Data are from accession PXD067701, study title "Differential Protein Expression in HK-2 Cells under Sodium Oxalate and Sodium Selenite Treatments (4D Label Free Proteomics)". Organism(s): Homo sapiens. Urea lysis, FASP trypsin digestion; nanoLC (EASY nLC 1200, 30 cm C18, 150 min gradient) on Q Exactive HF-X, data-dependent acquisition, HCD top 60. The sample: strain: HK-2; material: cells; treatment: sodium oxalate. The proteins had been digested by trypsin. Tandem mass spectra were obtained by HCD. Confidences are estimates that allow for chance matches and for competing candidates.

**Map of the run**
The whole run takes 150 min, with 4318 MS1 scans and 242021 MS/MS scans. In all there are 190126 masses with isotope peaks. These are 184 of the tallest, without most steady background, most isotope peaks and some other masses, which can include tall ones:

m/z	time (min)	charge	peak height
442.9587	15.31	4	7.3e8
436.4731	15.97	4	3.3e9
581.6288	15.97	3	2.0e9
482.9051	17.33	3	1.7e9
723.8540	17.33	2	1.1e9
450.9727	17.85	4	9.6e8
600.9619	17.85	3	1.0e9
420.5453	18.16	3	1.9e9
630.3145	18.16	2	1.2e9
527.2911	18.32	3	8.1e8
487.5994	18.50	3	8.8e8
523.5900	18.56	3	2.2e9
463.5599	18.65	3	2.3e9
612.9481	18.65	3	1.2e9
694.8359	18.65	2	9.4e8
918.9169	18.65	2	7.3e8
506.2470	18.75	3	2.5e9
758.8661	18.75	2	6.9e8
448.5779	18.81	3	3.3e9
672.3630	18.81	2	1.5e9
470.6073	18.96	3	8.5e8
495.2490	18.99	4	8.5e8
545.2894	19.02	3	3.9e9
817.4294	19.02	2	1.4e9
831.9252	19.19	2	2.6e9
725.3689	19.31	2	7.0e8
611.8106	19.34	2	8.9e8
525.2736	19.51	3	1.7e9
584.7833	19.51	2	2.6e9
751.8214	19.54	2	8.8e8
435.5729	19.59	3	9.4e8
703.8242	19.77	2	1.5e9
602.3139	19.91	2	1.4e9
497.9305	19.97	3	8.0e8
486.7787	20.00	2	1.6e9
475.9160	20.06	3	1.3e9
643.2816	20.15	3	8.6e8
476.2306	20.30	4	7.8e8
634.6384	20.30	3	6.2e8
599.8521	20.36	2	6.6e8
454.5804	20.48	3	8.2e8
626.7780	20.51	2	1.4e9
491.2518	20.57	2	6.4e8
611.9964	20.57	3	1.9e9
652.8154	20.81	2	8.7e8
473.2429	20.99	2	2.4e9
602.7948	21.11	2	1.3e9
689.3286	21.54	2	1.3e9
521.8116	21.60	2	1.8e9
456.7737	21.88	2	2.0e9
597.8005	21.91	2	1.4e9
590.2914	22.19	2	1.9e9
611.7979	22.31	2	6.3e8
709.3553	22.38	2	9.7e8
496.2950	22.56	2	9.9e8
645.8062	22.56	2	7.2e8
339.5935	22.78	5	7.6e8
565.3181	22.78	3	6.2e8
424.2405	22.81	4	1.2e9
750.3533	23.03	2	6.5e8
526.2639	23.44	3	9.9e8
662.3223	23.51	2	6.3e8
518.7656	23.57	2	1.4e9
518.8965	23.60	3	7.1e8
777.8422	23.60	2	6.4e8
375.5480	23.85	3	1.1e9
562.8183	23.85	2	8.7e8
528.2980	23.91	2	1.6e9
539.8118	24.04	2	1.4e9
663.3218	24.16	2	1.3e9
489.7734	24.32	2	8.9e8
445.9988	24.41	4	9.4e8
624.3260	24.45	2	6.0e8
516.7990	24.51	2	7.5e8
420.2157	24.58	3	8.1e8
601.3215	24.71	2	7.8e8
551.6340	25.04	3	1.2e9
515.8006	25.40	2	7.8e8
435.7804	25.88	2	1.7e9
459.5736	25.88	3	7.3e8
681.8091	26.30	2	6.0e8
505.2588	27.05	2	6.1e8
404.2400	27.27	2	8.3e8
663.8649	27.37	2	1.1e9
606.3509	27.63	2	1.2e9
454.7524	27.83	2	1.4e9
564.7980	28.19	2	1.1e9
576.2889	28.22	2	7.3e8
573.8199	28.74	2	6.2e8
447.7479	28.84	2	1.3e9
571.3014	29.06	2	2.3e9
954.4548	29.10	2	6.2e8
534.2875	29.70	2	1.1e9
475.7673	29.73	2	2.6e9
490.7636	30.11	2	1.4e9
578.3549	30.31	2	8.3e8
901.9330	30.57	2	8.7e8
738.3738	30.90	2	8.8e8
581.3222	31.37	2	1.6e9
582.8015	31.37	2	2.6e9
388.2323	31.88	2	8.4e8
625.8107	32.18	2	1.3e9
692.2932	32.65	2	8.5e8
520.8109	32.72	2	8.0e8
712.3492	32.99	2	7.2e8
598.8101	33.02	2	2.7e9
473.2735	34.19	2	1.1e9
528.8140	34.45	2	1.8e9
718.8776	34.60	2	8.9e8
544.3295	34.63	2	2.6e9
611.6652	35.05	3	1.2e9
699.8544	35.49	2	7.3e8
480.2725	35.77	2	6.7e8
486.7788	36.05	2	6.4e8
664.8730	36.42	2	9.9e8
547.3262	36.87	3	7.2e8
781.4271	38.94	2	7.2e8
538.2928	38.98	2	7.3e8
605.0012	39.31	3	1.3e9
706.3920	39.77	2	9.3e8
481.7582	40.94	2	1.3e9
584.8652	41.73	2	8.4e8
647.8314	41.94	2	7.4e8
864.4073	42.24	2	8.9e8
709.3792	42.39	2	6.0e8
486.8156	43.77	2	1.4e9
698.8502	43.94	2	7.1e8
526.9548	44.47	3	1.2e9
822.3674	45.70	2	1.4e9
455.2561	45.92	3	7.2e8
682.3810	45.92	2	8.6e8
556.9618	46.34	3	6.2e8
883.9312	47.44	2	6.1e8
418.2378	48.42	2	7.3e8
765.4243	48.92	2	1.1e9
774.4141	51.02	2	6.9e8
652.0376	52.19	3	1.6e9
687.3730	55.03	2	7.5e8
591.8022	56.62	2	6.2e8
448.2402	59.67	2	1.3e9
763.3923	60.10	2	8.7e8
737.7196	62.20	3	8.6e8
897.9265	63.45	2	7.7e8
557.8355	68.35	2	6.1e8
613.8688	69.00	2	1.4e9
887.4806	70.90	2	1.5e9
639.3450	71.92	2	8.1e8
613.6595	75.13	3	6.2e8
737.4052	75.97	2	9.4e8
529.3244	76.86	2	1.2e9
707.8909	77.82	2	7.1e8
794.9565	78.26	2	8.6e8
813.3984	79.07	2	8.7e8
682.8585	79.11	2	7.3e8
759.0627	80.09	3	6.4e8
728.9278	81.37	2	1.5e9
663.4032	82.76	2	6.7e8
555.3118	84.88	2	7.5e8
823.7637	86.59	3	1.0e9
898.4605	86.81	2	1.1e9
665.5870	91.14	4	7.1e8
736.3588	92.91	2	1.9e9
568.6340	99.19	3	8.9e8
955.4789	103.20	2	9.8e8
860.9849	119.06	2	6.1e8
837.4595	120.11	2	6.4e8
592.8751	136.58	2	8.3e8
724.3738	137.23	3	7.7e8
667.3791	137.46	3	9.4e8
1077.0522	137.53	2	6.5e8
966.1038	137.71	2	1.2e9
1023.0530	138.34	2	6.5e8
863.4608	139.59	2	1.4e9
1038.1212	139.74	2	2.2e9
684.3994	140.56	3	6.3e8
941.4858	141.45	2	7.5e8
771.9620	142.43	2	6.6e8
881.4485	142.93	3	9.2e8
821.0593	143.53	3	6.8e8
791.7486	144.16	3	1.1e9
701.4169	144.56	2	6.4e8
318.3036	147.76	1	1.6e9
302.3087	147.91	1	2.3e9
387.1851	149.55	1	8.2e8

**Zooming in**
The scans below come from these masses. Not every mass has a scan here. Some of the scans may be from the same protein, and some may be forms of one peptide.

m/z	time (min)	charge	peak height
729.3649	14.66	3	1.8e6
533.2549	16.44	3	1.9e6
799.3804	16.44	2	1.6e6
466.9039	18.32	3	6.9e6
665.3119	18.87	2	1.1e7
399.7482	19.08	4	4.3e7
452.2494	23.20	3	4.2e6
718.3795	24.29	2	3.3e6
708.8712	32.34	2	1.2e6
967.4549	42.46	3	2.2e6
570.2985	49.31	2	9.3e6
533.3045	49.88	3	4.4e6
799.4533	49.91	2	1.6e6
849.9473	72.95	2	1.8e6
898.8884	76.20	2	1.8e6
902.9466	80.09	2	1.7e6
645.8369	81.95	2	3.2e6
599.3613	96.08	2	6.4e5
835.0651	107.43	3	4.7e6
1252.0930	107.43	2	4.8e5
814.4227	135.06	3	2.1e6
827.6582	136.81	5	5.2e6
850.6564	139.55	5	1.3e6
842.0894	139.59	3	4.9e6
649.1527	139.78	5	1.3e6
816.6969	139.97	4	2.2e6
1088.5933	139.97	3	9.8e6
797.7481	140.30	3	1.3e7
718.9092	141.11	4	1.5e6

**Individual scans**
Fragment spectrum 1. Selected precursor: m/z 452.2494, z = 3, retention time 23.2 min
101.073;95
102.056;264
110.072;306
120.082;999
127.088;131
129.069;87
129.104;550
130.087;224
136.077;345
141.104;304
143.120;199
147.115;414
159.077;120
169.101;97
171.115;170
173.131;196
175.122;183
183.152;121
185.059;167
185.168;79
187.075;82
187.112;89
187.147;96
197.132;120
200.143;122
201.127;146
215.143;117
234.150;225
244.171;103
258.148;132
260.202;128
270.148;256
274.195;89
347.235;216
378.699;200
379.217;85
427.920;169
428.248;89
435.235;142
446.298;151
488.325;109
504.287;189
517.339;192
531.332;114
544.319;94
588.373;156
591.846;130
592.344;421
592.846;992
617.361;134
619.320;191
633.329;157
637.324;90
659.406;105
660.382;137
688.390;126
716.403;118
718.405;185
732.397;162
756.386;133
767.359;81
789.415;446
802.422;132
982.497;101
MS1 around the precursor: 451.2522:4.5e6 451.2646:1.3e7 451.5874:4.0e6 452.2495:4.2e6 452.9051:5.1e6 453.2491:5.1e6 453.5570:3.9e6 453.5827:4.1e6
Identified fragments: y1 +K = 147.115, y2 +S = 234.150, y3 +L = 347.235, y4 +V = 446.298, y5 +A = 517.339, y6 +A = 588.373, y7 +A = 659.406, b7 = 767.359, y1-NH3 = 130.087, y4-NH3^2 = 215.143, y12-H2O^2 = 619.320, a2 = 129.104, immonium E = 102.056, immonium H = 110.072
Potential peptides: {"VGHC[Carbamidomethyl]LEAAAVLSK": "99%"}
From: Pyruvate dehydrogenase E1 component subunit beta, mitochondrial (PDHB, P11177)

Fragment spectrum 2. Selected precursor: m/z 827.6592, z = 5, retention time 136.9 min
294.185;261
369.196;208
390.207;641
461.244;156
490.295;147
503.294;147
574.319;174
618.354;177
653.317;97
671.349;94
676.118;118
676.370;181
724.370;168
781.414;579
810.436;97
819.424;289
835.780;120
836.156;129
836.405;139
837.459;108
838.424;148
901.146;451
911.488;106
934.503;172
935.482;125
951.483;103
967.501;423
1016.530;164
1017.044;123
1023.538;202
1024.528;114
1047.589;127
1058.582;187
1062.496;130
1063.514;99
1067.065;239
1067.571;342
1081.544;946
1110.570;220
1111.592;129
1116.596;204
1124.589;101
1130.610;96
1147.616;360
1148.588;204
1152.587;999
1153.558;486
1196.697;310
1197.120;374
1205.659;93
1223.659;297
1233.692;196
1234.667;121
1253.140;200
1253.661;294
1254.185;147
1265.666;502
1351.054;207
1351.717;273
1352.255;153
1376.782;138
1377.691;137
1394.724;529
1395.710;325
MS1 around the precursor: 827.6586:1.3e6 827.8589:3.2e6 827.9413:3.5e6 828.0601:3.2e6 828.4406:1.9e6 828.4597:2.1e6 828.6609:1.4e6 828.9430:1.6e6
Identified fragments: y2 +FK = 294.185, y8 = 951.483, y10 +PV = 1147.616, y17^2 = 1016.530, y18^2 +T = 1067.065, y19^2 +V = 1116.596, y21^2 +IC[Carbamidomethyl] = 1253.140, y21^3 = 835.780, y23^3 +PV = 901.146, b10 = 1110.570, b11 +L = 1223.659, b3-H2O = 369.196, b11-H2O = 1205.659, b20-H2O^2 = 1124.589, y18^2 13C = 1067.571
Potential peptides: {"VTWLAETTHALPIPVIC[Carbamidomethyl]VTYEHLITKPVLGKDEDFK": "90%"}
From: Bifunctional glutamate/proline--tRNA ligase (EPRS1, P07814)

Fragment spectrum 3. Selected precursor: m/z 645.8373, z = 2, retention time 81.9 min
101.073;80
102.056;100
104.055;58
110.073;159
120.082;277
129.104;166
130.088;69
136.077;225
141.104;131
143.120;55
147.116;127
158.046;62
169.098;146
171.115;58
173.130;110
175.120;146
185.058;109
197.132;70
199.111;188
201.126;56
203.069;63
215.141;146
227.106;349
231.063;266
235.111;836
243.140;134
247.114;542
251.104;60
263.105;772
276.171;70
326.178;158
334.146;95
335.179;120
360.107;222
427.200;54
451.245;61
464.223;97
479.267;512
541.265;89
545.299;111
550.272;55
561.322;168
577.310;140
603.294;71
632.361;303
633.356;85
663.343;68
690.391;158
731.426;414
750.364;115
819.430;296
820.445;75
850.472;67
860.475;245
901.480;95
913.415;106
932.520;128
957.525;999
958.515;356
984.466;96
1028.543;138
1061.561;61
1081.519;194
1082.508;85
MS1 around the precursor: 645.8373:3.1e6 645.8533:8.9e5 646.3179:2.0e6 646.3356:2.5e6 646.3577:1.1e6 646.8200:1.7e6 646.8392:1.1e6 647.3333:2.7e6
Identified fragments: y1 +R = 175.120, y2 +T = 276.171, y4 +WV = 561.322, y5 +A = 632.361, y6 +V = 731.426, y7 +E = 860.475, y8 +P = 957.525, y8^2 = 479.267, y9 +A = 1028.543, b2 +DF = 263.105, b3 +A = 334.146, a2 = 235.111, int AP-CO = 141.104, int VA-CO = 143.120, int AP = 169.098, int VA = 171.115, int VT-CO = 173.130, int PE-CO = 199.111, int VT = 201.126, int PE = 227.106, immonium E = 102.056, immonium F = 120.082
Potential peptides: {"DFAPEVAWVTR": "99%"}
From: Bifunctional glutamate/proline--tRNA ligase (EPRS1, P07814)

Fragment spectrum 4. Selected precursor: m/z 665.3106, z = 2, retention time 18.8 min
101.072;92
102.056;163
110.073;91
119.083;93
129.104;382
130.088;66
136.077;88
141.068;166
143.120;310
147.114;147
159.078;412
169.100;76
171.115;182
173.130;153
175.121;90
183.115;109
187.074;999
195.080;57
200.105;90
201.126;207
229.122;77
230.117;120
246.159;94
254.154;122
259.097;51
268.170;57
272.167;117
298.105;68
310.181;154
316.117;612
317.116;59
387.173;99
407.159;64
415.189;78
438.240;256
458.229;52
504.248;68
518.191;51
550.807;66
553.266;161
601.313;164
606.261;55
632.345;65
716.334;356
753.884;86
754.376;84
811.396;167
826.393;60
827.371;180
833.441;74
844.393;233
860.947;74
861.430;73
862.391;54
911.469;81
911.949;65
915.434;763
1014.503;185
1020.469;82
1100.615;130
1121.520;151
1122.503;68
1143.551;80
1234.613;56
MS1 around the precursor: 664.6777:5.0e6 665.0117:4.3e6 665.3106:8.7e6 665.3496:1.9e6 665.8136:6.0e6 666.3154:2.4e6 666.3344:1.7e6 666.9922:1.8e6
Identified fragments: y1 +K = 147.114, y2 +Y = 310.181, y4 +GA = 438.240, y5 +D = 553.266, y6 +Y = 716.334, y7 +Q = 844.393, y8 +A = 915.434, y9 +V = 1014.503, y10 +E = 1143.551, b2 +GE = 187.074, b3 +E = 316.117, b4 +V = 415.189, y1-H2O = 129.104, y1-NH3 = 130.088, y7-H2O = 826.393, y7-NH3 = 827.371, b3-H2O = 298.105, a2 = 159.078, int VA-CO = 143.120, int VA = 171.115, int AQ = 200.105, int EV-CO = 201.126, int EV = 229.122, int EE = 259.097, int QYD = 407.159, immonium Q = 101.072, immonium E = 102.056, immonium Y = 136.077
Potential peptides: {"GEEVAQYDGAYK": "99%"}
From: Pyruvate dehydrogenase E1 component subunit beta, mitochondrial (PDHB, P11177)

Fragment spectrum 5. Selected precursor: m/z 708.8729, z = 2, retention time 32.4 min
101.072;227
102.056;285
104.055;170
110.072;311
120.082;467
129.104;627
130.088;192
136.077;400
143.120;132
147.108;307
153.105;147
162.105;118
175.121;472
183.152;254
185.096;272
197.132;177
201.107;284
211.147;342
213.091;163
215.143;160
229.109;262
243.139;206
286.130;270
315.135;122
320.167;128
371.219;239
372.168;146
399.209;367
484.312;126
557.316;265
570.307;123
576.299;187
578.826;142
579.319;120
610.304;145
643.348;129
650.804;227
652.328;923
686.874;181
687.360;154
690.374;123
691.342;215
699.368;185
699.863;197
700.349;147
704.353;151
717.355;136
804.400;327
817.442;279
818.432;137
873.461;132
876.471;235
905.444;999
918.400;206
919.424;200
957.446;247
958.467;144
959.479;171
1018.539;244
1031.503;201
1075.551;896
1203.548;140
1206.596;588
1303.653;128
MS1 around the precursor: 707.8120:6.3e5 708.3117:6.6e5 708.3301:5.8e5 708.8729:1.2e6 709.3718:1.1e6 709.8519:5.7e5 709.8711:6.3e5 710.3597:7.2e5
Identified fragments: y1 +R = 175.121, y6 = 717.355, y7 +S = 804.400, y8 +T = 905.444, y9 +I = 1018.539, y10 +G = 1075.551, y11 +M = 1206.596, y12 +P = 1303.653, y12^2 = 652.328, b2 +IP = 211.147, b4 +MG = 399.209, y5-H2O = 570.307, a2 = 183.152, prec-H2O^2 = 699.863, prec-NH3^2 = 700.349, immonium E = 102.056, immonium M = 104.055
Potential peptides: {"IPMGITSENVAER": "99%"}
From: 3-ketoacyl-CoA thiolase, peroxisomal (ACAA1, P09110)

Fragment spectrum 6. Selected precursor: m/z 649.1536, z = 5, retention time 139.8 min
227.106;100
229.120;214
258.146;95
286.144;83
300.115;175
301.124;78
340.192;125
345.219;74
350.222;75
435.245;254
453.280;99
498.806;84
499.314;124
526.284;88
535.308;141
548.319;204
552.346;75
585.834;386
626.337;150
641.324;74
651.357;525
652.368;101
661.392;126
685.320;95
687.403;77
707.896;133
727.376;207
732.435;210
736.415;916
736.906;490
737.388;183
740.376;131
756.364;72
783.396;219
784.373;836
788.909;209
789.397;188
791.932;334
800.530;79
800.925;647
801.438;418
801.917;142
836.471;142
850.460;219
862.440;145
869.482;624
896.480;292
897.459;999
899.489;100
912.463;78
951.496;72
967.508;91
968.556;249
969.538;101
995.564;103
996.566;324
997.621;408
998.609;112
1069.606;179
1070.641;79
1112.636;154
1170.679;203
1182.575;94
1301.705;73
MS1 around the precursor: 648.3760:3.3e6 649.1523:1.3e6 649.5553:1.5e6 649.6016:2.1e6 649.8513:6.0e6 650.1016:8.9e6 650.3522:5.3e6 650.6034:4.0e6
Identified fragments: y4 = 548.319, y7 +HEH = 951.496, y12^2 = 740.376, y13^2 +P = 788.909, y14^2 +F = 862.440, b5 = 626.337, b7 +PL = 836.471, b8 +M = 967.508
Potential peptides: {"HFLLDPLMPELLVFPAQTDLHEHPLYR": "90%"}
From: 28S rRNA (cytosine-C(5))-methyltransferase (NSUN5, Q96P11)

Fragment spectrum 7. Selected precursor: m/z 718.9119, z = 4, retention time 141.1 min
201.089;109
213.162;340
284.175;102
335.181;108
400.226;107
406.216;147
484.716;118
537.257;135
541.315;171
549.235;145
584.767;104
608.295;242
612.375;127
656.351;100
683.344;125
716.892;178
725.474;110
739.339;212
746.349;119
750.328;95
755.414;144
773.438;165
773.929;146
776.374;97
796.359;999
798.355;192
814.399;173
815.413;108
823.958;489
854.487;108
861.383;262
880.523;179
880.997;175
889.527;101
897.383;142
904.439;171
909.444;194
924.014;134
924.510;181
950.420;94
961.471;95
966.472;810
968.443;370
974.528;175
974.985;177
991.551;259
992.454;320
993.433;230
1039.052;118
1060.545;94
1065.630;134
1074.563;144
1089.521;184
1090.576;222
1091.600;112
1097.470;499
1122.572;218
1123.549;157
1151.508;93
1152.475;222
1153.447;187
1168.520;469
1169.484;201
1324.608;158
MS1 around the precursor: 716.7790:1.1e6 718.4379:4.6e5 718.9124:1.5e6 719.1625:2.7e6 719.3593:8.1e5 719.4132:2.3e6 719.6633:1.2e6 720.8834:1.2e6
Identified fragments: y2 +HK = 284.175, y5 +SGL = 541.315, y6 +D = 656.351, y7 +V = 755.414, y8 +V = 854.487, y9 +H = 991.551, y13^2 = 716.892, y14^2 +I = 773.438, y15^2 +T = 823.958, y17^2 +SI = 924.014, y18^2 +T = 974.528, y19^2 +E = 1039.052, y20^2 +A = 1074.563, b2 +IV = 213.162, b6 = 612.375, b7 +I = 725.474, y17^2 13C = 924.510
Potential peptides: {"IVLATNIAETSITINDIVHVVDSGLHK": "99%"}
From: ATP-dependent RNA helicase DHX30 (DHX30, Q7L2E3)

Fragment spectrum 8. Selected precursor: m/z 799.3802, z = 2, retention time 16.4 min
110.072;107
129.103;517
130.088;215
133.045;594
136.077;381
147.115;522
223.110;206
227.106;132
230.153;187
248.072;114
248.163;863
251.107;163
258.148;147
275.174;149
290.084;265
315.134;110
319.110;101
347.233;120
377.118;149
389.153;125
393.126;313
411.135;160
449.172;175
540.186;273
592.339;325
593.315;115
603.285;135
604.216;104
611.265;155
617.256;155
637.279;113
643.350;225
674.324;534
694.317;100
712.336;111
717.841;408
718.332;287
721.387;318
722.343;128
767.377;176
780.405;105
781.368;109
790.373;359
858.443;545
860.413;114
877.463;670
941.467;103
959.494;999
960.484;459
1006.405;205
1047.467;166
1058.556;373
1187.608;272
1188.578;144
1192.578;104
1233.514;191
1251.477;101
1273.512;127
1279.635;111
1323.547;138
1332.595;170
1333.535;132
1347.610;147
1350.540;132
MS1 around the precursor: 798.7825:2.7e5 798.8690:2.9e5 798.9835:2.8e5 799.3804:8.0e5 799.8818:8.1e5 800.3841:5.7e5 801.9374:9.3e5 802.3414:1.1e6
Identified fragments: y1 +K = 147.115, y2 +Q = 275.174, y6 = 643.350, y7 +H = 780.405, y8 +P = 877.463, y12 = 1279.635, b3 +SAC[Carbamidomethyl] = 319.110, y1-H2O = 129.103, y1-NH3 = 130.088, y2-NH3 = 258.148, y9-NH3 = 959.494, b6-H2O = 604.216, prec-H2O^2 = 790.373, immonium H = 110.072, immonium C(cam) = 133.045
Potential peptides: {"SAC[Carbamidomethyl]SSEVPHGPVDQK": "99%"}
From: BAG family molecular chaperone regulator 2 (BAG2, O95816)

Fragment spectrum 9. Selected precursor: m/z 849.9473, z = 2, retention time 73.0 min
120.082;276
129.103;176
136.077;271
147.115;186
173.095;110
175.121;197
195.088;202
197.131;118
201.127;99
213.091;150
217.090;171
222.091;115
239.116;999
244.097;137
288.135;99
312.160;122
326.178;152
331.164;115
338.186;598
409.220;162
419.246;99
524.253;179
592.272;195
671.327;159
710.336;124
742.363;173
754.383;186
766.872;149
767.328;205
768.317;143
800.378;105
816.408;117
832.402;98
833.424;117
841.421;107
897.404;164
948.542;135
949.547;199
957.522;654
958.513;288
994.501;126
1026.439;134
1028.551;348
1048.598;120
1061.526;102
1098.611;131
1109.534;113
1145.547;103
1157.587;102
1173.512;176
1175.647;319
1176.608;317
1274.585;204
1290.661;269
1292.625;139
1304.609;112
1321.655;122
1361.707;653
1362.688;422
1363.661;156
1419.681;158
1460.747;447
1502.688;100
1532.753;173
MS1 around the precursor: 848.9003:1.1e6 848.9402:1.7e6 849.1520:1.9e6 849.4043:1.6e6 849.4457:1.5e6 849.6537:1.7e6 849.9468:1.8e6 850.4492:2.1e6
Compared with scan 3, this peptide measures about 408.22 Da heavier. Recurring here: scan 3's y1, y8 and y9. Shifted by that mass: scan 3's b2 to 671.327 (b6 here), b3 to 742.363 (b7 here).
Identified fragments: y1 +R = 175.121, y8 = 957.522, y9 +A = 1028.551, y10 +F = 1175.647, y11 +D = 1290.661, y12 +A = 1361.707, y13 +V = 1460.747, b2 +TH = 239.116, b3 +V = 338.186, b4 +A = 409.220, b5 +D = 524.253, b6 +F = 671.327, b7 +A = 742.363, prec-NH3^2 = 841.421, immonium F = 120.082
Potential peptides: {"THVADFAPEVAWVTR": "99%"}
From: Bifunctional glutamate/proline--tRNA ligase (EPRS1, P07814)

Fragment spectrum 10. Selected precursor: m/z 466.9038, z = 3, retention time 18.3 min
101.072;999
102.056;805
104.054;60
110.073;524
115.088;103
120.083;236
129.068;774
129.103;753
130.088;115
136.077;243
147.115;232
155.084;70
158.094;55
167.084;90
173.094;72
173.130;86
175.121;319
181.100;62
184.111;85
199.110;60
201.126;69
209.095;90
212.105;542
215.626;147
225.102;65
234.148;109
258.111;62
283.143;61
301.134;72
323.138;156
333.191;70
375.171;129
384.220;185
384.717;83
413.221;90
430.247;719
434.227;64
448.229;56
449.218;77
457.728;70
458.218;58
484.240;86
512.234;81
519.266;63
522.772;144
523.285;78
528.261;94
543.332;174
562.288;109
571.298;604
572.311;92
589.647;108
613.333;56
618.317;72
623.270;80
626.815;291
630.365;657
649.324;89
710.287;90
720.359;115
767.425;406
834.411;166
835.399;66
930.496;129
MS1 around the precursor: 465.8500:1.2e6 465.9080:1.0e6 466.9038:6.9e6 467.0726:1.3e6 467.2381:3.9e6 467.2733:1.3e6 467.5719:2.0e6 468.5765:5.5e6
Identified fragments: y1 +R = 175.121, y3 +SA = 333.191, y4 +P = 430.247, y4^2 = 215.626, y5 +L = 543.332, y6 +S = 630.365, y7 +H = 767.425, y7^2 = 384.220, y8 +Y = 930.496, y9^2 +N = 522.772, y10^2 +P = 571.298, b2 +GA = 129.068, b3 +E = 258.111, y1-NH3 = 158.094, y4-NH3 = 413.221, y6-NH3 = 613.333, y10-H2O^2 = 562.288, y11-H2O^2 = 626.815, a2 = 101.072, int SL-CO = 173.130, int PN-CO = 184.111, int SL = 201.126, int PN = 212.105, int HS = 225.102, int YH = 301.134, int PNY = 375.171, int PNYH = 512.234, immonium E = 102.056, immonium H = 110.073, immonium Y = 136.077
Potential peptides: {"GAEPNYHSLPSAR": "99%"}
From: Ragulator complex protein LAMTOR1 (LAMTOR1, Q6IAA8)

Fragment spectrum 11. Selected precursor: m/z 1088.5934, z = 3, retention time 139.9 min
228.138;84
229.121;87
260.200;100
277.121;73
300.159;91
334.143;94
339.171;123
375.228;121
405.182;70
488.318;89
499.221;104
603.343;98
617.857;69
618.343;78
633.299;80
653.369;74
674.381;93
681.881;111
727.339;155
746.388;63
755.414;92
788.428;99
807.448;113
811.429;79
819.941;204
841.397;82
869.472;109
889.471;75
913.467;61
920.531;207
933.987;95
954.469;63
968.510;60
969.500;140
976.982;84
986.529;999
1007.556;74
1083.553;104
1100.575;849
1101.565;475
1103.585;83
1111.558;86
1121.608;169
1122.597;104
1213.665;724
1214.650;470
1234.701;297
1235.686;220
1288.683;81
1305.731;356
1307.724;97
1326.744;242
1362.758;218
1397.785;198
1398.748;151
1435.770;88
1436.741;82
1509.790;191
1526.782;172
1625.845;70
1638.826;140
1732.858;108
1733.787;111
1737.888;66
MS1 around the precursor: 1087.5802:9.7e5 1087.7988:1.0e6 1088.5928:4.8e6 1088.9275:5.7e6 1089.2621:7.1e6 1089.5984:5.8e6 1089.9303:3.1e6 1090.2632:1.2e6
Identified fragments: y2 +LK = 260.200, y3 +D = 375.228, y4 +I = 488.318, y5 +D = 603.343, y6 +A = 674.381, y7 +N = 788.428, y8 +T = 889.471, y9 +P = 986.529, y10 +N = 1100.575, y11 +I = 1213.665, y12 +I = 1326.744, y13 +A = 1397.785, b2 +LN = 228.138, b7 = 807.448, b8 +I = 920.531, b9 +S = 1007.556, b10 +N = 1121.608, b11 +L = 1234.701, b11^2 = 617.857, b12 +A = 1305.731, b12^2 = 653.369, b13 +G = 1362.758, b13^2 = 681.881, b14^2 +F = 755.414, b15^2 +E = 819.941, b16^2 +V = 869.472, b17^2 +E = 933.987, b18^2 +A = 969.500, y9-H2O = 968.510, y10-NH3 = 1083.553, y14-NH3 = 1509.790, y16-NH3 = 1737.888, b10-H2O = 1103.585, b12-NH3 = 1288.683, b15-NH3^2 = 811.429, b27-NH3^2 = 1436.741, int EV = 229.121, int FE = 277.121, int VEA = 300.159, int GFE = 334.143, int AGFE = 405.182, int PTNAD = 499.221
Potential peptides: {"LNLIHSEISNLAGFEVEAIINPTNADIDLK": "99%"}
From: Isoform 2 of Core histone macro-H2A.1 (MACROH2A1, O75367-1)

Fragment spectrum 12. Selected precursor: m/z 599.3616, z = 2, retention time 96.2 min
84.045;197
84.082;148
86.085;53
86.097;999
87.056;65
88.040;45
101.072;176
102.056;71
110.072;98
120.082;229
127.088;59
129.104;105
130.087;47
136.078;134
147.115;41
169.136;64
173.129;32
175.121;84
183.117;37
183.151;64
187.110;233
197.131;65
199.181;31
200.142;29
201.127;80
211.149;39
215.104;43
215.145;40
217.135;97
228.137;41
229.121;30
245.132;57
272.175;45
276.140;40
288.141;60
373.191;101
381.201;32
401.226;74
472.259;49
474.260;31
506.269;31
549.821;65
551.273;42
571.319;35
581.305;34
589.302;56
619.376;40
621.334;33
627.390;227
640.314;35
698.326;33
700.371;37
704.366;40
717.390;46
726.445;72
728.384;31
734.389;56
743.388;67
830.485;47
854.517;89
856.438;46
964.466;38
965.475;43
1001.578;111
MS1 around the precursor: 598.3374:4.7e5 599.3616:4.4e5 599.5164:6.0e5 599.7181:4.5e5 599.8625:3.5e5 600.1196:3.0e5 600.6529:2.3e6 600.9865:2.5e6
Identified fragments: y1 +R = 175.121, y5 = 627.390, y6 +V = 726.445, y7 +Q = 854.517, y8 +F = 1001.578, y9^2 +P = 549.821, b2 +VP = 197.131, b4 +FQ = 472.259, b5 +V = 571.319, a2 = 169.136, int PFQ = 373.191, immonium E-H2O = 84.045, immonium L/I = 86.097, immonium Q = 101.072, immonium E = 102.056, immonium F = 120.082
Potential peptides: {"VPFQVPEILR": "99%"}
From: ATP-dependent RNA helicase DHX30 (DHX30, Q7L2E3)

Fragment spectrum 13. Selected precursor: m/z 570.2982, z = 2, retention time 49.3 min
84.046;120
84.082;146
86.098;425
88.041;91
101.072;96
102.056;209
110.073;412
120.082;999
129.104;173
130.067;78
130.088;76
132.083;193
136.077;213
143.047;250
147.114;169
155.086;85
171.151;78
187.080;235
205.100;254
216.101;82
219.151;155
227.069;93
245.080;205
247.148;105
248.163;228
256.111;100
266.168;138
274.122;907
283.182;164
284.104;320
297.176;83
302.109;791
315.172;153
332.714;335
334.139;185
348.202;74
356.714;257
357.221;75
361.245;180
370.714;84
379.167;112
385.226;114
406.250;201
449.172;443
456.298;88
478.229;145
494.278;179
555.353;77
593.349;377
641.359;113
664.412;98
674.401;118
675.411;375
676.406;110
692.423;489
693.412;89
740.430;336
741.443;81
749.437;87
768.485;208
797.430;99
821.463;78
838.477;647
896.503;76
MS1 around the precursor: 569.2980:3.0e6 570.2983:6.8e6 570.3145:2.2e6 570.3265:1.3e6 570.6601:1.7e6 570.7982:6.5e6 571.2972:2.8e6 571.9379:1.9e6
Identified fragments: y1 +K = 147.114, y2 +T = 248.163, y3 +I = 361.245, y6 +SQV = 675.411, y7 +Y = 838.477, y1-H2O = 129.104, y1-NH3 = 130.088, b2-H2O = 284.104, a1 = 88.041, a2 = 274.122, int SQV = 315.172, int YSQ = 379.167, immonium Q-NH3 = 84.046, immonium K-NH3 = 84.082, immonium L/I = 86.098, immonium Q = 101.072, immonium Y = 136.077
Potential peptides: {"DWYSQVITK": "99%"}
From: Bifunctional glutamate/proline--tRNA ligase (EPRS1, P07814)

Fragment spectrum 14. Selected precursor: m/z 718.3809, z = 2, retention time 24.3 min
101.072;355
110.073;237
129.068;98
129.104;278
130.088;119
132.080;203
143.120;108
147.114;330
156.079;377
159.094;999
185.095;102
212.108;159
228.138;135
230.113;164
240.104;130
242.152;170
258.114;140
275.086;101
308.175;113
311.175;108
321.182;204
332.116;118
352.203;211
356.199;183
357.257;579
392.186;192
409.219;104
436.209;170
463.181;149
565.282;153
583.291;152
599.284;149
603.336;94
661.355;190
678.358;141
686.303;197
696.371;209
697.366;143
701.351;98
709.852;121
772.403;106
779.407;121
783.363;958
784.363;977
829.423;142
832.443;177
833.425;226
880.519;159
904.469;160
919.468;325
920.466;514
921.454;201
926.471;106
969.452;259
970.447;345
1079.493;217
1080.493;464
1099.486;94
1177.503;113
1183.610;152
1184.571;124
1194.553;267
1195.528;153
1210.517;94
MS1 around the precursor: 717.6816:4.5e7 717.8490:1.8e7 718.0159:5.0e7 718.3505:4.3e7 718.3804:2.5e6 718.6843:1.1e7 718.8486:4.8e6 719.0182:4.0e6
Identified fragments: none
Potential peptides: unknown

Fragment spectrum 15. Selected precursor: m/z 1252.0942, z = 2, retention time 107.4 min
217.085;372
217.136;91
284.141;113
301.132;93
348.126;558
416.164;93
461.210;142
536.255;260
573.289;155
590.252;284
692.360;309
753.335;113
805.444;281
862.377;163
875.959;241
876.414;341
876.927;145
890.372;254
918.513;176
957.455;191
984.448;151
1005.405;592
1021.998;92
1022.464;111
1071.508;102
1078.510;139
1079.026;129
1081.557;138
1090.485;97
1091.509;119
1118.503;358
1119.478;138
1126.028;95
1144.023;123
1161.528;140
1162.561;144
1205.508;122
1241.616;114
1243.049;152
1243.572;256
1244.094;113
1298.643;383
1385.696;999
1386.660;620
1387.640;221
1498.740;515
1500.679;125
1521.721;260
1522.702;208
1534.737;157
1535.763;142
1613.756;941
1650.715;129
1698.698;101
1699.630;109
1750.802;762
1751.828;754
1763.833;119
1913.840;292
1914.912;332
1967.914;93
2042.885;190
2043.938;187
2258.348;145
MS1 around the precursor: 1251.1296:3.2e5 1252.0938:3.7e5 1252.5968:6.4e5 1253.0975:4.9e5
Identified fragments: y4 = 536.255, y5 +R = 692.360, y6 +L = 805.444, y7 +I = 918.513, y9 +C[Carbamidomethyl]Y = 1241.616, y10 +G = 1298.643, y12 +IS = 1498.740, y13 +D = 1613.756, y15^2 +YH = 957.455, y17^2 +IE = 1078.510, y18^2 +M = 1144.023, b2 +SE = 217.085, b3 +M = 348.126, b4 +I = 461.210, b5 +E = 590.252, b7 +YH = 890.372, b8 +D = 1005.405, b9 +I = 1118.503, b10 +S = 1205.508, b14 = 1698.698, b16 +LR = 1967.914, b16^2 = 984.448, b18^2 +PW = 1126.028, b19^2 +A = 1161.528, a7 = 862.377, a9 = 1090.485, prec-H2O^2 = 1243.049, prec-NH3^2 = 1243.572, int PW = 284.141, int YH = 301.132
Potential peptides: {"SEMIEYHDISGC[Carbamidomethyl]YILRPWAY": "99%"}
From: Bifunctional glutamate/proline--tRNA ligase (EPRS1, P07814)

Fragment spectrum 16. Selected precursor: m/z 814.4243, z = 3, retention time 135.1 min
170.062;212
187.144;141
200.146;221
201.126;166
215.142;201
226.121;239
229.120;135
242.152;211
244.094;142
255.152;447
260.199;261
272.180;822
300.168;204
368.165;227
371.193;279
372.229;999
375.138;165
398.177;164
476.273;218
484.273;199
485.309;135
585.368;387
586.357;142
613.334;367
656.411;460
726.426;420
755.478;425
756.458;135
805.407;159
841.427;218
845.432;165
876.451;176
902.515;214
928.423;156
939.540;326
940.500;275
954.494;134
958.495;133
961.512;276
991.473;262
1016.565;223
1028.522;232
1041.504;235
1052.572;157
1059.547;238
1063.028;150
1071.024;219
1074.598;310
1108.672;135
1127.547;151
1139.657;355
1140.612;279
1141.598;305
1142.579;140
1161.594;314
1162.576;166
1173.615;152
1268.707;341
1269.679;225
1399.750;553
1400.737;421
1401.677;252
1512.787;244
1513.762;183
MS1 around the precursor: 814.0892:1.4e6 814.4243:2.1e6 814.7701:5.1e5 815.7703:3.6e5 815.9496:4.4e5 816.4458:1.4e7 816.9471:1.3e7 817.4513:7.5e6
Identified fragments: y2 +LK = 260.199, y4 +SE = 476.273, y5 +H = 613.334, y6 +L = 726.426, y8 +NV = 939.540, y10 +SL = 1139.657, y11 +E = 1268.707, y12 +M = 1399.750, y13 +I = 1512.787, y18^2 = 1071.024, b2 +WL = 300.168, b7 = 928.423, b8 +I = 1041.504, y15-NH3^2 = 876.451, y16-NH3^2 = 940.500, a2 = 272.180
Potential peptides: {"WLDEQQQIMESLNVLHSELK at M+1": "90%"}

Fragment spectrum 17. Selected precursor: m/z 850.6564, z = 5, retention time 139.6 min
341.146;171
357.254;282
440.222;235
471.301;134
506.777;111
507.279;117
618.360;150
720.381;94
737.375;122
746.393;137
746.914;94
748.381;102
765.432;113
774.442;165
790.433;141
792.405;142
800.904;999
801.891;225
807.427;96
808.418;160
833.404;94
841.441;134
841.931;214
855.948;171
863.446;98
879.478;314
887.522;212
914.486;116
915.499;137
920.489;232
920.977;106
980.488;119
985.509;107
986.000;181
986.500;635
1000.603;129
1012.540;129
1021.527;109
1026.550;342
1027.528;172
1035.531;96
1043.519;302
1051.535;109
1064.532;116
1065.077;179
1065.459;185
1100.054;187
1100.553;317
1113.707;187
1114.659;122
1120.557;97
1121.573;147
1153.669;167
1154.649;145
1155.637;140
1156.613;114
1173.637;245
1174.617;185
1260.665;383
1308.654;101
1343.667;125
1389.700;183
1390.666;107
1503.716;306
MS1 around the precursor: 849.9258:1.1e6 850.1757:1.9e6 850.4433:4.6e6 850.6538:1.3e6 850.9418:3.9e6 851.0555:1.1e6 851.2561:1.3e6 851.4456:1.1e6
Identified fragments: y7 = 774.442, y18^2 = 986.500, y19^2 +N = 1043.519, y20^2 +I = 1100.054, y21^2 +I = 1156.613, b7 = 807.427, b10 +ISN = 1121.573, y12-NH3 = 1343.667, b14-H2O^2 = 746.393, y20^2 13C = 1100.553
Potential peptides: {"LNLIHSEISNLAGFEVEAIINPTNADIDLKDDLGNTLEK": "60%"}
From: Isoform 2 of Core histone macro-H2A.1 (MACROH2A1, O75367-1), if the peptide is right

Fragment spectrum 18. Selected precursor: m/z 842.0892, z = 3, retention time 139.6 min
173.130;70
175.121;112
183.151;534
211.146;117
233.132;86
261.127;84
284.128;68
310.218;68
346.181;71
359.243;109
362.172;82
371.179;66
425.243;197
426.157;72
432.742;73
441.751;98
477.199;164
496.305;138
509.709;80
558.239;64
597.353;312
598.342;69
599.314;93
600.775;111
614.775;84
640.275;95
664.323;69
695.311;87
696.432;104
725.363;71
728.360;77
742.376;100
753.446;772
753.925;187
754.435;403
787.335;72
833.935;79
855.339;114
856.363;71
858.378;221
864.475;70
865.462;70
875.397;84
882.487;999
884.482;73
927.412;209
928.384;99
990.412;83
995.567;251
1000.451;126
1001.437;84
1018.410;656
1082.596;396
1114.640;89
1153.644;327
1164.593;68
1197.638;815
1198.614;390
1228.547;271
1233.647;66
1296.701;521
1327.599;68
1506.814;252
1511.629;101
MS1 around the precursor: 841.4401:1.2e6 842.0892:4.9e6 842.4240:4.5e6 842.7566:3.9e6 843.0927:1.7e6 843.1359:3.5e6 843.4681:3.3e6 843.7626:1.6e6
Identified fragments: y1 +R = 175.121, y3 +AL = 359.243, y4 +H = 496.305, y5 +T = 597.353, y6 +V = 696.432, y7 +G = 753.446, y8 +E = 882.487, y8^2 = 441.751, y9 +I = 995.567, y10 +S = 1082.596, y11 +D = 1197.638, y11^2 = 599.314, y12 +V = 1296.701, y14 +PI = 1506.814, y14^2 = 753.925, y15^2 +C[Carbamidomethyl] = 833.935, b2 +YP = 261.127, b3 +T = 362.172, b5 +YD = 640.275, b6 +F = 787.335, b7 +A = 858.378, b8 +C[Carbamidomethyl] = 1018.410, b10 +PI = 1228.547, b11 +V = 1327.599, y8-H2O = 864.475, y8-NH3 = 865.462, y8-H2O^2 = 432.742, a2 = 233.132, a8 = 990.412, int PI-CO = 183.151, int PI = 211.146, int C[Carbamidomethyl]PI = 371.179, int PIVD = 425.243, int PTYD = 477.199, int PTYDFA = 695.311
Potential peptides: {"YPTYDFAC[Carbamidomethyl]PIVDSIEGVTHALR": "98%"}
From: Bifunctional glutamate/proline--tRNA ligase (EPRS1, P07814)

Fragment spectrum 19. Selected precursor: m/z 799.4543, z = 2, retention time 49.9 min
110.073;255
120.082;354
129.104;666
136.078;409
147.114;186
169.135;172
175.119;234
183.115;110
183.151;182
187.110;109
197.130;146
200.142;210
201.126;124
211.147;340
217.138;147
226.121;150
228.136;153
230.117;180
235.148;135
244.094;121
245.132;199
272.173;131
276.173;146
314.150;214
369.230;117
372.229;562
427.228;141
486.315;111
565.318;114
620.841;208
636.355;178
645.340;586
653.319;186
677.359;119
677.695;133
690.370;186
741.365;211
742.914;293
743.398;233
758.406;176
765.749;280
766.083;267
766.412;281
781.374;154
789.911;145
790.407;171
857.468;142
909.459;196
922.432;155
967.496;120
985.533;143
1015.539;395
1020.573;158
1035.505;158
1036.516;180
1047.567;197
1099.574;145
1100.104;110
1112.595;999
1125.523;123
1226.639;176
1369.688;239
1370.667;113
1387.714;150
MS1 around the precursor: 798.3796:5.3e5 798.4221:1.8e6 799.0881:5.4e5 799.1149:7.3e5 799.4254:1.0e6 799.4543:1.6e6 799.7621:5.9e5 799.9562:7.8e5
Identified fragments: y1 +K = 147.114, y4 +PGA = 372.229, y9 = 1015.539, y10 +P = 1112.595, y11^2 +K = 620.841, y13^2 +PF = 742.914, b2 +IP = 211.147, b4 +FK = 486.315, b8 = 985.533, y1-H2O = 129.104, y2-H2O = 200.142, y2-NH3 = 201.126, a2 = 183.151, int PGA = 226.121, int PFKPLC[Carbamidomethyl] = 743.398, immonium F = 120.082
Potential peptides: {"IPFKPLC[Carbamidomethyl]ELQPGAK": "99%"}
From: Bifunctional glutamate/proline--tRNA ligase (EPRS1, P07814)

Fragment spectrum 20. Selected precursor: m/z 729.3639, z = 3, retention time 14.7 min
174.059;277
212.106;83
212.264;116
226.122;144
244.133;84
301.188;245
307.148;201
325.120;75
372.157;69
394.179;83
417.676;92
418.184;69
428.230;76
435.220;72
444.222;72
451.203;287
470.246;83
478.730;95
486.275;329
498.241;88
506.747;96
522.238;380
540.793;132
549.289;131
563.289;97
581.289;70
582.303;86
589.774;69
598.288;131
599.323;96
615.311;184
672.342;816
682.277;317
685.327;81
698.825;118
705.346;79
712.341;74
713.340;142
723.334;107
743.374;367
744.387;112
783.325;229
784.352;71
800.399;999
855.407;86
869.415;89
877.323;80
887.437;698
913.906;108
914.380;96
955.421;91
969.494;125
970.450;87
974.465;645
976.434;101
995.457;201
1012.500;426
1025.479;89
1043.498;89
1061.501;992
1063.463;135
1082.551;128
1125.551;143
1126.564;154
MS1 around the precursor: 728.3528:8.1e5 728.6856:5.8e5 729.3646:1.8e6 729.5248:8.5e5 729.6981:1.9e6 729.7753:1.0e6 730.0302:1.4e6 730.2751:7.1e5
Identified fragments: y3 +GPK = 301.188, y5 +GQ = 486.275, y6 +E = 615.311, y7 +G = 672.342, y8 +A = 743.374, y9 +G = 800.399, y10 +S = 887.437, y10^2 = 444.222, y11 +S = 974.465, y12 +S = 1061.501, b2 +KD = 244.133, b5 +PSK[Carbamyl] = 599.323, b10 = 1012.500, b10^2 = 506.747, b11 +L = 1125.551, b11^2 = 563.289, y6-NH3 = 598.288, y10-H2O = 869.415, y10-H2O^2 = 435.220, y11-H2O^2 = 478.730, y12-H2O = 1043.498, y12-H2O^2 = 522.238, b2-H2O = 226.122, b5-NH3 = 582.303, b10-NH3 = 995.457, b10-NH3^2 = 498.241, b14-NH3^2 = 685.327, b15-H2O^2 = 713.340, int GEGQ = 372.157
Potential peptides: {"KDPSK[Carbamyl]NQGGGLSSSGAGEGQGPK": "90%"}
From: Bifunctional glutamate/proline--tRNA ligase (EPRS1, P07814)

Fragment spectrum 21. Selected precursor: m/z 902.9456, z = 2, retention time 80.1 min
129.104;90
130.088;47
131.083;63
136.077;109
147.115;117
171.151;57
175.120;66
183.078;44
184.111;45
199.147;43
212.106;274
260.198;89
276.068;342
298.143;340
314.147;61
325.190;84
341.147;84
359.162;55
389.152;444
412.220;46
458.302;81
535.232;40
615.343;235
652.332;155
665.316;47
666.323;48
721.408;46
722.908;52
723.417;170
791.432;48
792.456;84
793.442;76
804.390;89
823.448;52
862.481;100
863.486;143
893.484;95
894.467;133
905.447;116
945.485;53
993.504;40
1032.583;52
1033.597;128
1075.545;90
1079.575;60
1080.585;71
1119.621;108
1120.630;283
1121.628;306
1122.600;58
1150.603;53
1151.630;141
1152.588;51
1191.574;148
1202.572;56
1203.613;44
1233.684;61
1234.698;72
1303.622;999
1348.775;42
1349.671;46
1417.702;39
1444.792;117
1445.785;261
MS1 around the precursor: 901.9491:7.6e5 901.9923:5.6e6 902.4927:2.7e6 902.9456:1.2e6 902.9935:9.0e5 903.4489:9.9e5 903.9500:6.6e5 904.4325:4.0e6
Compared with scan 5, the neutral mass is about 388.15 Da heavier. The peaks in common include scan 5's y1, y7, y8, y10 and y12^2.
Identified fragments: y1 +R = 175.120, y7 = 804.390, y8 +T = 905.447, y10 +GI = 1075.545, y12 +PM = 1303.622, y12^2 = 652.332, b2 +DC[Carbamidomethyl] = 276.068, b3 +L = 389.152
Potential peptides: {"DC[Carbamidomethyl]LIPMGITSENVAER": "90%"}
From: 3-ketoacyl-CoA thiolase, peroxisomal (ACAA1, P09110)

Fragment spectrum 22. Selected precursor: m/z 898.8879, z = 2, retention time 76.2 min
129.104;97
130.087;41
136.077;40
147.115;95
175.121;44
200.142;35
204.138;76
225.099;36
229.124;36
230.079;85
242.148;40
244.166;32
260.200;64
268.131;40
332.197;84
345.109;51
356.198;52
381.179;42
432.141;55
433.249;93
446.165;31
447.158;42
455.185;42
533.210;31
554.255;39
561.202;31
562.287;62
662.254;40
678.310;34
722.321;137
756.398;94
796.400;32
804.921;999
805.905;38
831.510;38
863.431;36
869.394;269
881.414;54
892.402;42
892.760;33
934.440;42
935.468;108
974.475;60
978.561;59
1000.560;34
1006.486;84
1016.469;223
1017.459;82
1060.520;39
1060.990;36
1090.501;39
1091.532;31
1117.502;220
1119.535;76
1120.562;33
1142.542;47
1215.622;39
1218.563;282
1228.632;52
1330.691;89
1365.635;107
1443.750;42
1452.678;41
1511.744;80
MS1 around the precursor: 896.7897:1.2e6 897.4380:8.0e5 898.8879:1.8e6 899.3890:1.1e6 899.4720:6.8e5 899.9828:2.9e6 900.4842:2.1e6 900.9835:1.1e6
Identified fragments: y1 +K = 147.115, y2 +G = 204.138, y4 +GA = 332.197, y5 +T = 433.249, y6 +E = 562.287, y7 +C[Carbamidomethyl] = 722.321, y8 +F = 869.394, y9 +F = 1016.469, y10 +T = 1117.502, y11 +T = 1218.563, y12 +F = 1365.635, y13 +S = 1452.678, b3 +GGD = 230.079, b4 +D = 345.109, b5 +S = 432.141, y1-H2O = 129.104, y1-NH3 = 130.087, b6-H2O = 561.202, b7-H2O = 662.254
Potential peptides: {"GGDDSFTTFFC[Carbamidomethyl]ETGAGK": "99%"}
From: Tubulin alpha-4A chain (TUBA4A, P68366)

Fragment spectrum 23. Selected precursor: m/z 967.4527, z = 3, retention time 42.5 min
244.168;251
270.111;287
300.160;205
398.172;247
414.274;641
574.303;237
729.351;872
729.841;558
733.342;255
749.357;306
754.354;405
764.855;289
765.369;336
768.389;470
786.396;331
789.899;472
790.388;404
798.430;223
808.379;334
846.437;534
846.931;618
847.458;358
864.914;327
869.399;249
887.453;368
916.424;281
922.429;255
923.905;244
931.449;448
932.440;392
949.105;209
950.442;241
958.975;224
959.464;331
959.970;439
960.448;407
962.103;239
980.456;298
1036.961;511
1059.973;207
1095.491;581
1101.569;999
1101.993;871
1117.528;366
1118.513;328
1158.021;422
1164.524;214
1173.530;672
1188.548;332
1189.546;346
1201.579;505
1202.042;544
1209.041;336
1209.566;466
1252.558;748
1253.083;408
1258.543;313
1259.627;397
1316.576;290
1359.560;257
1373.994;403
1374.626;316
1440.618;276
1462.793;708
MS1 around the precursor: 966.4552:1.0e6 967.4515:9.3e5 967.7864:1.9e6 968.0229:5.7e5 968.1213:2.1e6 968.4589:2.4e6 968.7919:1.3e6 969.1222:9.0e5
Identified fragments: y4 = 414.274, y5 +C[Carbamidomethyl] = 574.303, y7 +GH = 768.389, y8 +Y = 931.449, y9 +W = 1117.528, y10 +A = 1188.548, y18^2 = 1059.973, y21^2 +GVA = 1173.530, y22^2 +A = 1209.041, y23^2 +S = 1252.558, y25^2 +GA = 1316.576, b22^2 = 1095.491, y21-H2O^2 = 1164.524, b14-NH3 = 1189.546
Potential peptides: {"GPNGASAGVAAQ[Deamidated]HSQC[Carbamidomethyl]FAAWYGHC[Carbamidomethyl]PGLK": "40%", "GPNGASAGVAAQHSQ[Deamidated]C[Carbamidomethyl]FAAWYGHC[Carbamidomethyl]PGLK": "35%"}
From: Pyruvate dehydrogenase E1 component subunit beta, mitochondrial (PDHB, P11177), if the peptide is right

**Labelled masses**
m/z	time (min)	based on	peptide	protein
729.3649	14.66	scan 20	KDPSK[Carbamyl]NQGGGLSSSGAGEGQGPK	EPRS1
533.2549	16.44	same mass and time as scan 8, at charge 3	SAC[Carbamidomethyl]SSEVPHGPVDQK	BAG2
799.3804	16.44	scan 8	SAC[Carbamidomethyl]SSEVPHGPVDQK	BAG2
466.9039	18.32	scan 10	GAEPNYHSLPSAR	LAMTOR1
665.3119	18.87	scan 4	GEEVAQYDGAYK	PDHB
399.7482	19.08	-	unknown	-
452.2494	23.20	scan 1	VGHC[Carbamidomethyl]LEAAAVLSK	PDHB
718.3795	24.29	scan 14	unknown	-
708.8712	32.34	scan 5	IPMGITSENVAER	ACAA1
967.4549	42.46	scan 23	GPNGASAGVAAQ[Deamidated]HSQC[Carbamidomethyl]FAAWYGHC[Carbamidomethyl]PGLK (only a guess)	PDHB, if the peptide is right
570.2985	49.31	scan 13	DWYSQVITK	EPRS1
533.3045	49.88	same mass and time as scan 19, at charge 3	IPFKPLC[Carbamidomethyl]ELQPGAK	EPRS1
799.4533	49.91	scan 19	IPFKPLC[Carbamidomethyl]ELQPGAK	EPRS1
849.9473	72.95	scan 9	THVADFAPEVAWVTR	EPRS1
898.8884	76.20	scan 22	GGDDSFTTFFC[Carbamidomethyl]ETGAGK	TUBA4A
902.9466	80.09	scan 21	DC[Carbamidomethyl]LIPMGITSENVAER	ACAA1
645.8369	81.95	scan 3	DFAPEVAWVTR	EPRS1
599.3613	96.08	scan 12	VPFQVPEILR	DHX30
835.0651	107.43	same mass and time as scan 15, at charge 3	SEMIEYHDISGC[Carbamidomethyl]YILRPWAY	EPRS1
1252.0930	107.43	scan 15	SEMIEYHDISGC[Carbamidomethyl]YILRPWAY	EPRS1
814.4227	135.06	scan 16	WLDEQQQIMESLNVLHSELK at M+1	-
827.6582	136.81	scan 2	VTWLAETTHALPIPVIC[Carbamidomethyl]VTYEHLITKPVLGKDEDFK	EPRS1
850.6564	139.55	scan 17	LNLIHSEISNLAGFEVEAIINPTNADIDLKDDLGNTLEK (uncertain)	MACROH2A1, if the peptide is right
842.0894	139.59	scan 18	YPTYDFAC[Carbamidomethyl]PIVDSIEGVTHALR	EPRS1
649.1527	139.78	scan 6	HFLLDPLMPELLVFPAQTDLHEHPLYR	NSUN5
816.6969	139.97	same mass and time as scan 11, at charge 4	LNLIHSEISNLAGFEVEAIINPTNADIDLK	MACROH2A1
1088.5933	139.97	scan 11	LNLIHSEISNLAGFEVEAIINPTNADIDLK	MACROH2A1
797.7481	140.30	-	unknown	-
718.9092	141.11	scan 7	IVLATNIAETSITINDIVHVVDSGLHK	DHX30

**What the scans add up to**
- Scans 1 and 4: 2 peptides of Pyruvate dehydrogenase E1 component subunit beta, mitochondrial (PDHB, P11177). These scans cover residues 57-68 and 246-258 of its 359 residues. Scan 23 may belong here too.
- Scans 2, 3, 9, 13, 15, 18, 19 and 20: 8 peptides of Bifunctional glutamate/proline--tRNA ligase (EPRS1, P07814). These scans cover residues 374-395, 607-642, 987-1009, 1026-1054, 1092-1106 and 1481-1494 of its 1512 residues.
- Scans 5 and 21: 2 peptides of 3-ketoacyl-CoA thiolase, peroxisomal (ACAA1, P09110). These scans cover residues 176-191 of its 424 residues.
- Scans 7 and 12: 2 peptides of ATP-dependent RNA helicase DHX30 (DHX30, Q7L2E3). These scans cover residues 727-753 and 804-813 of its 1194 residues.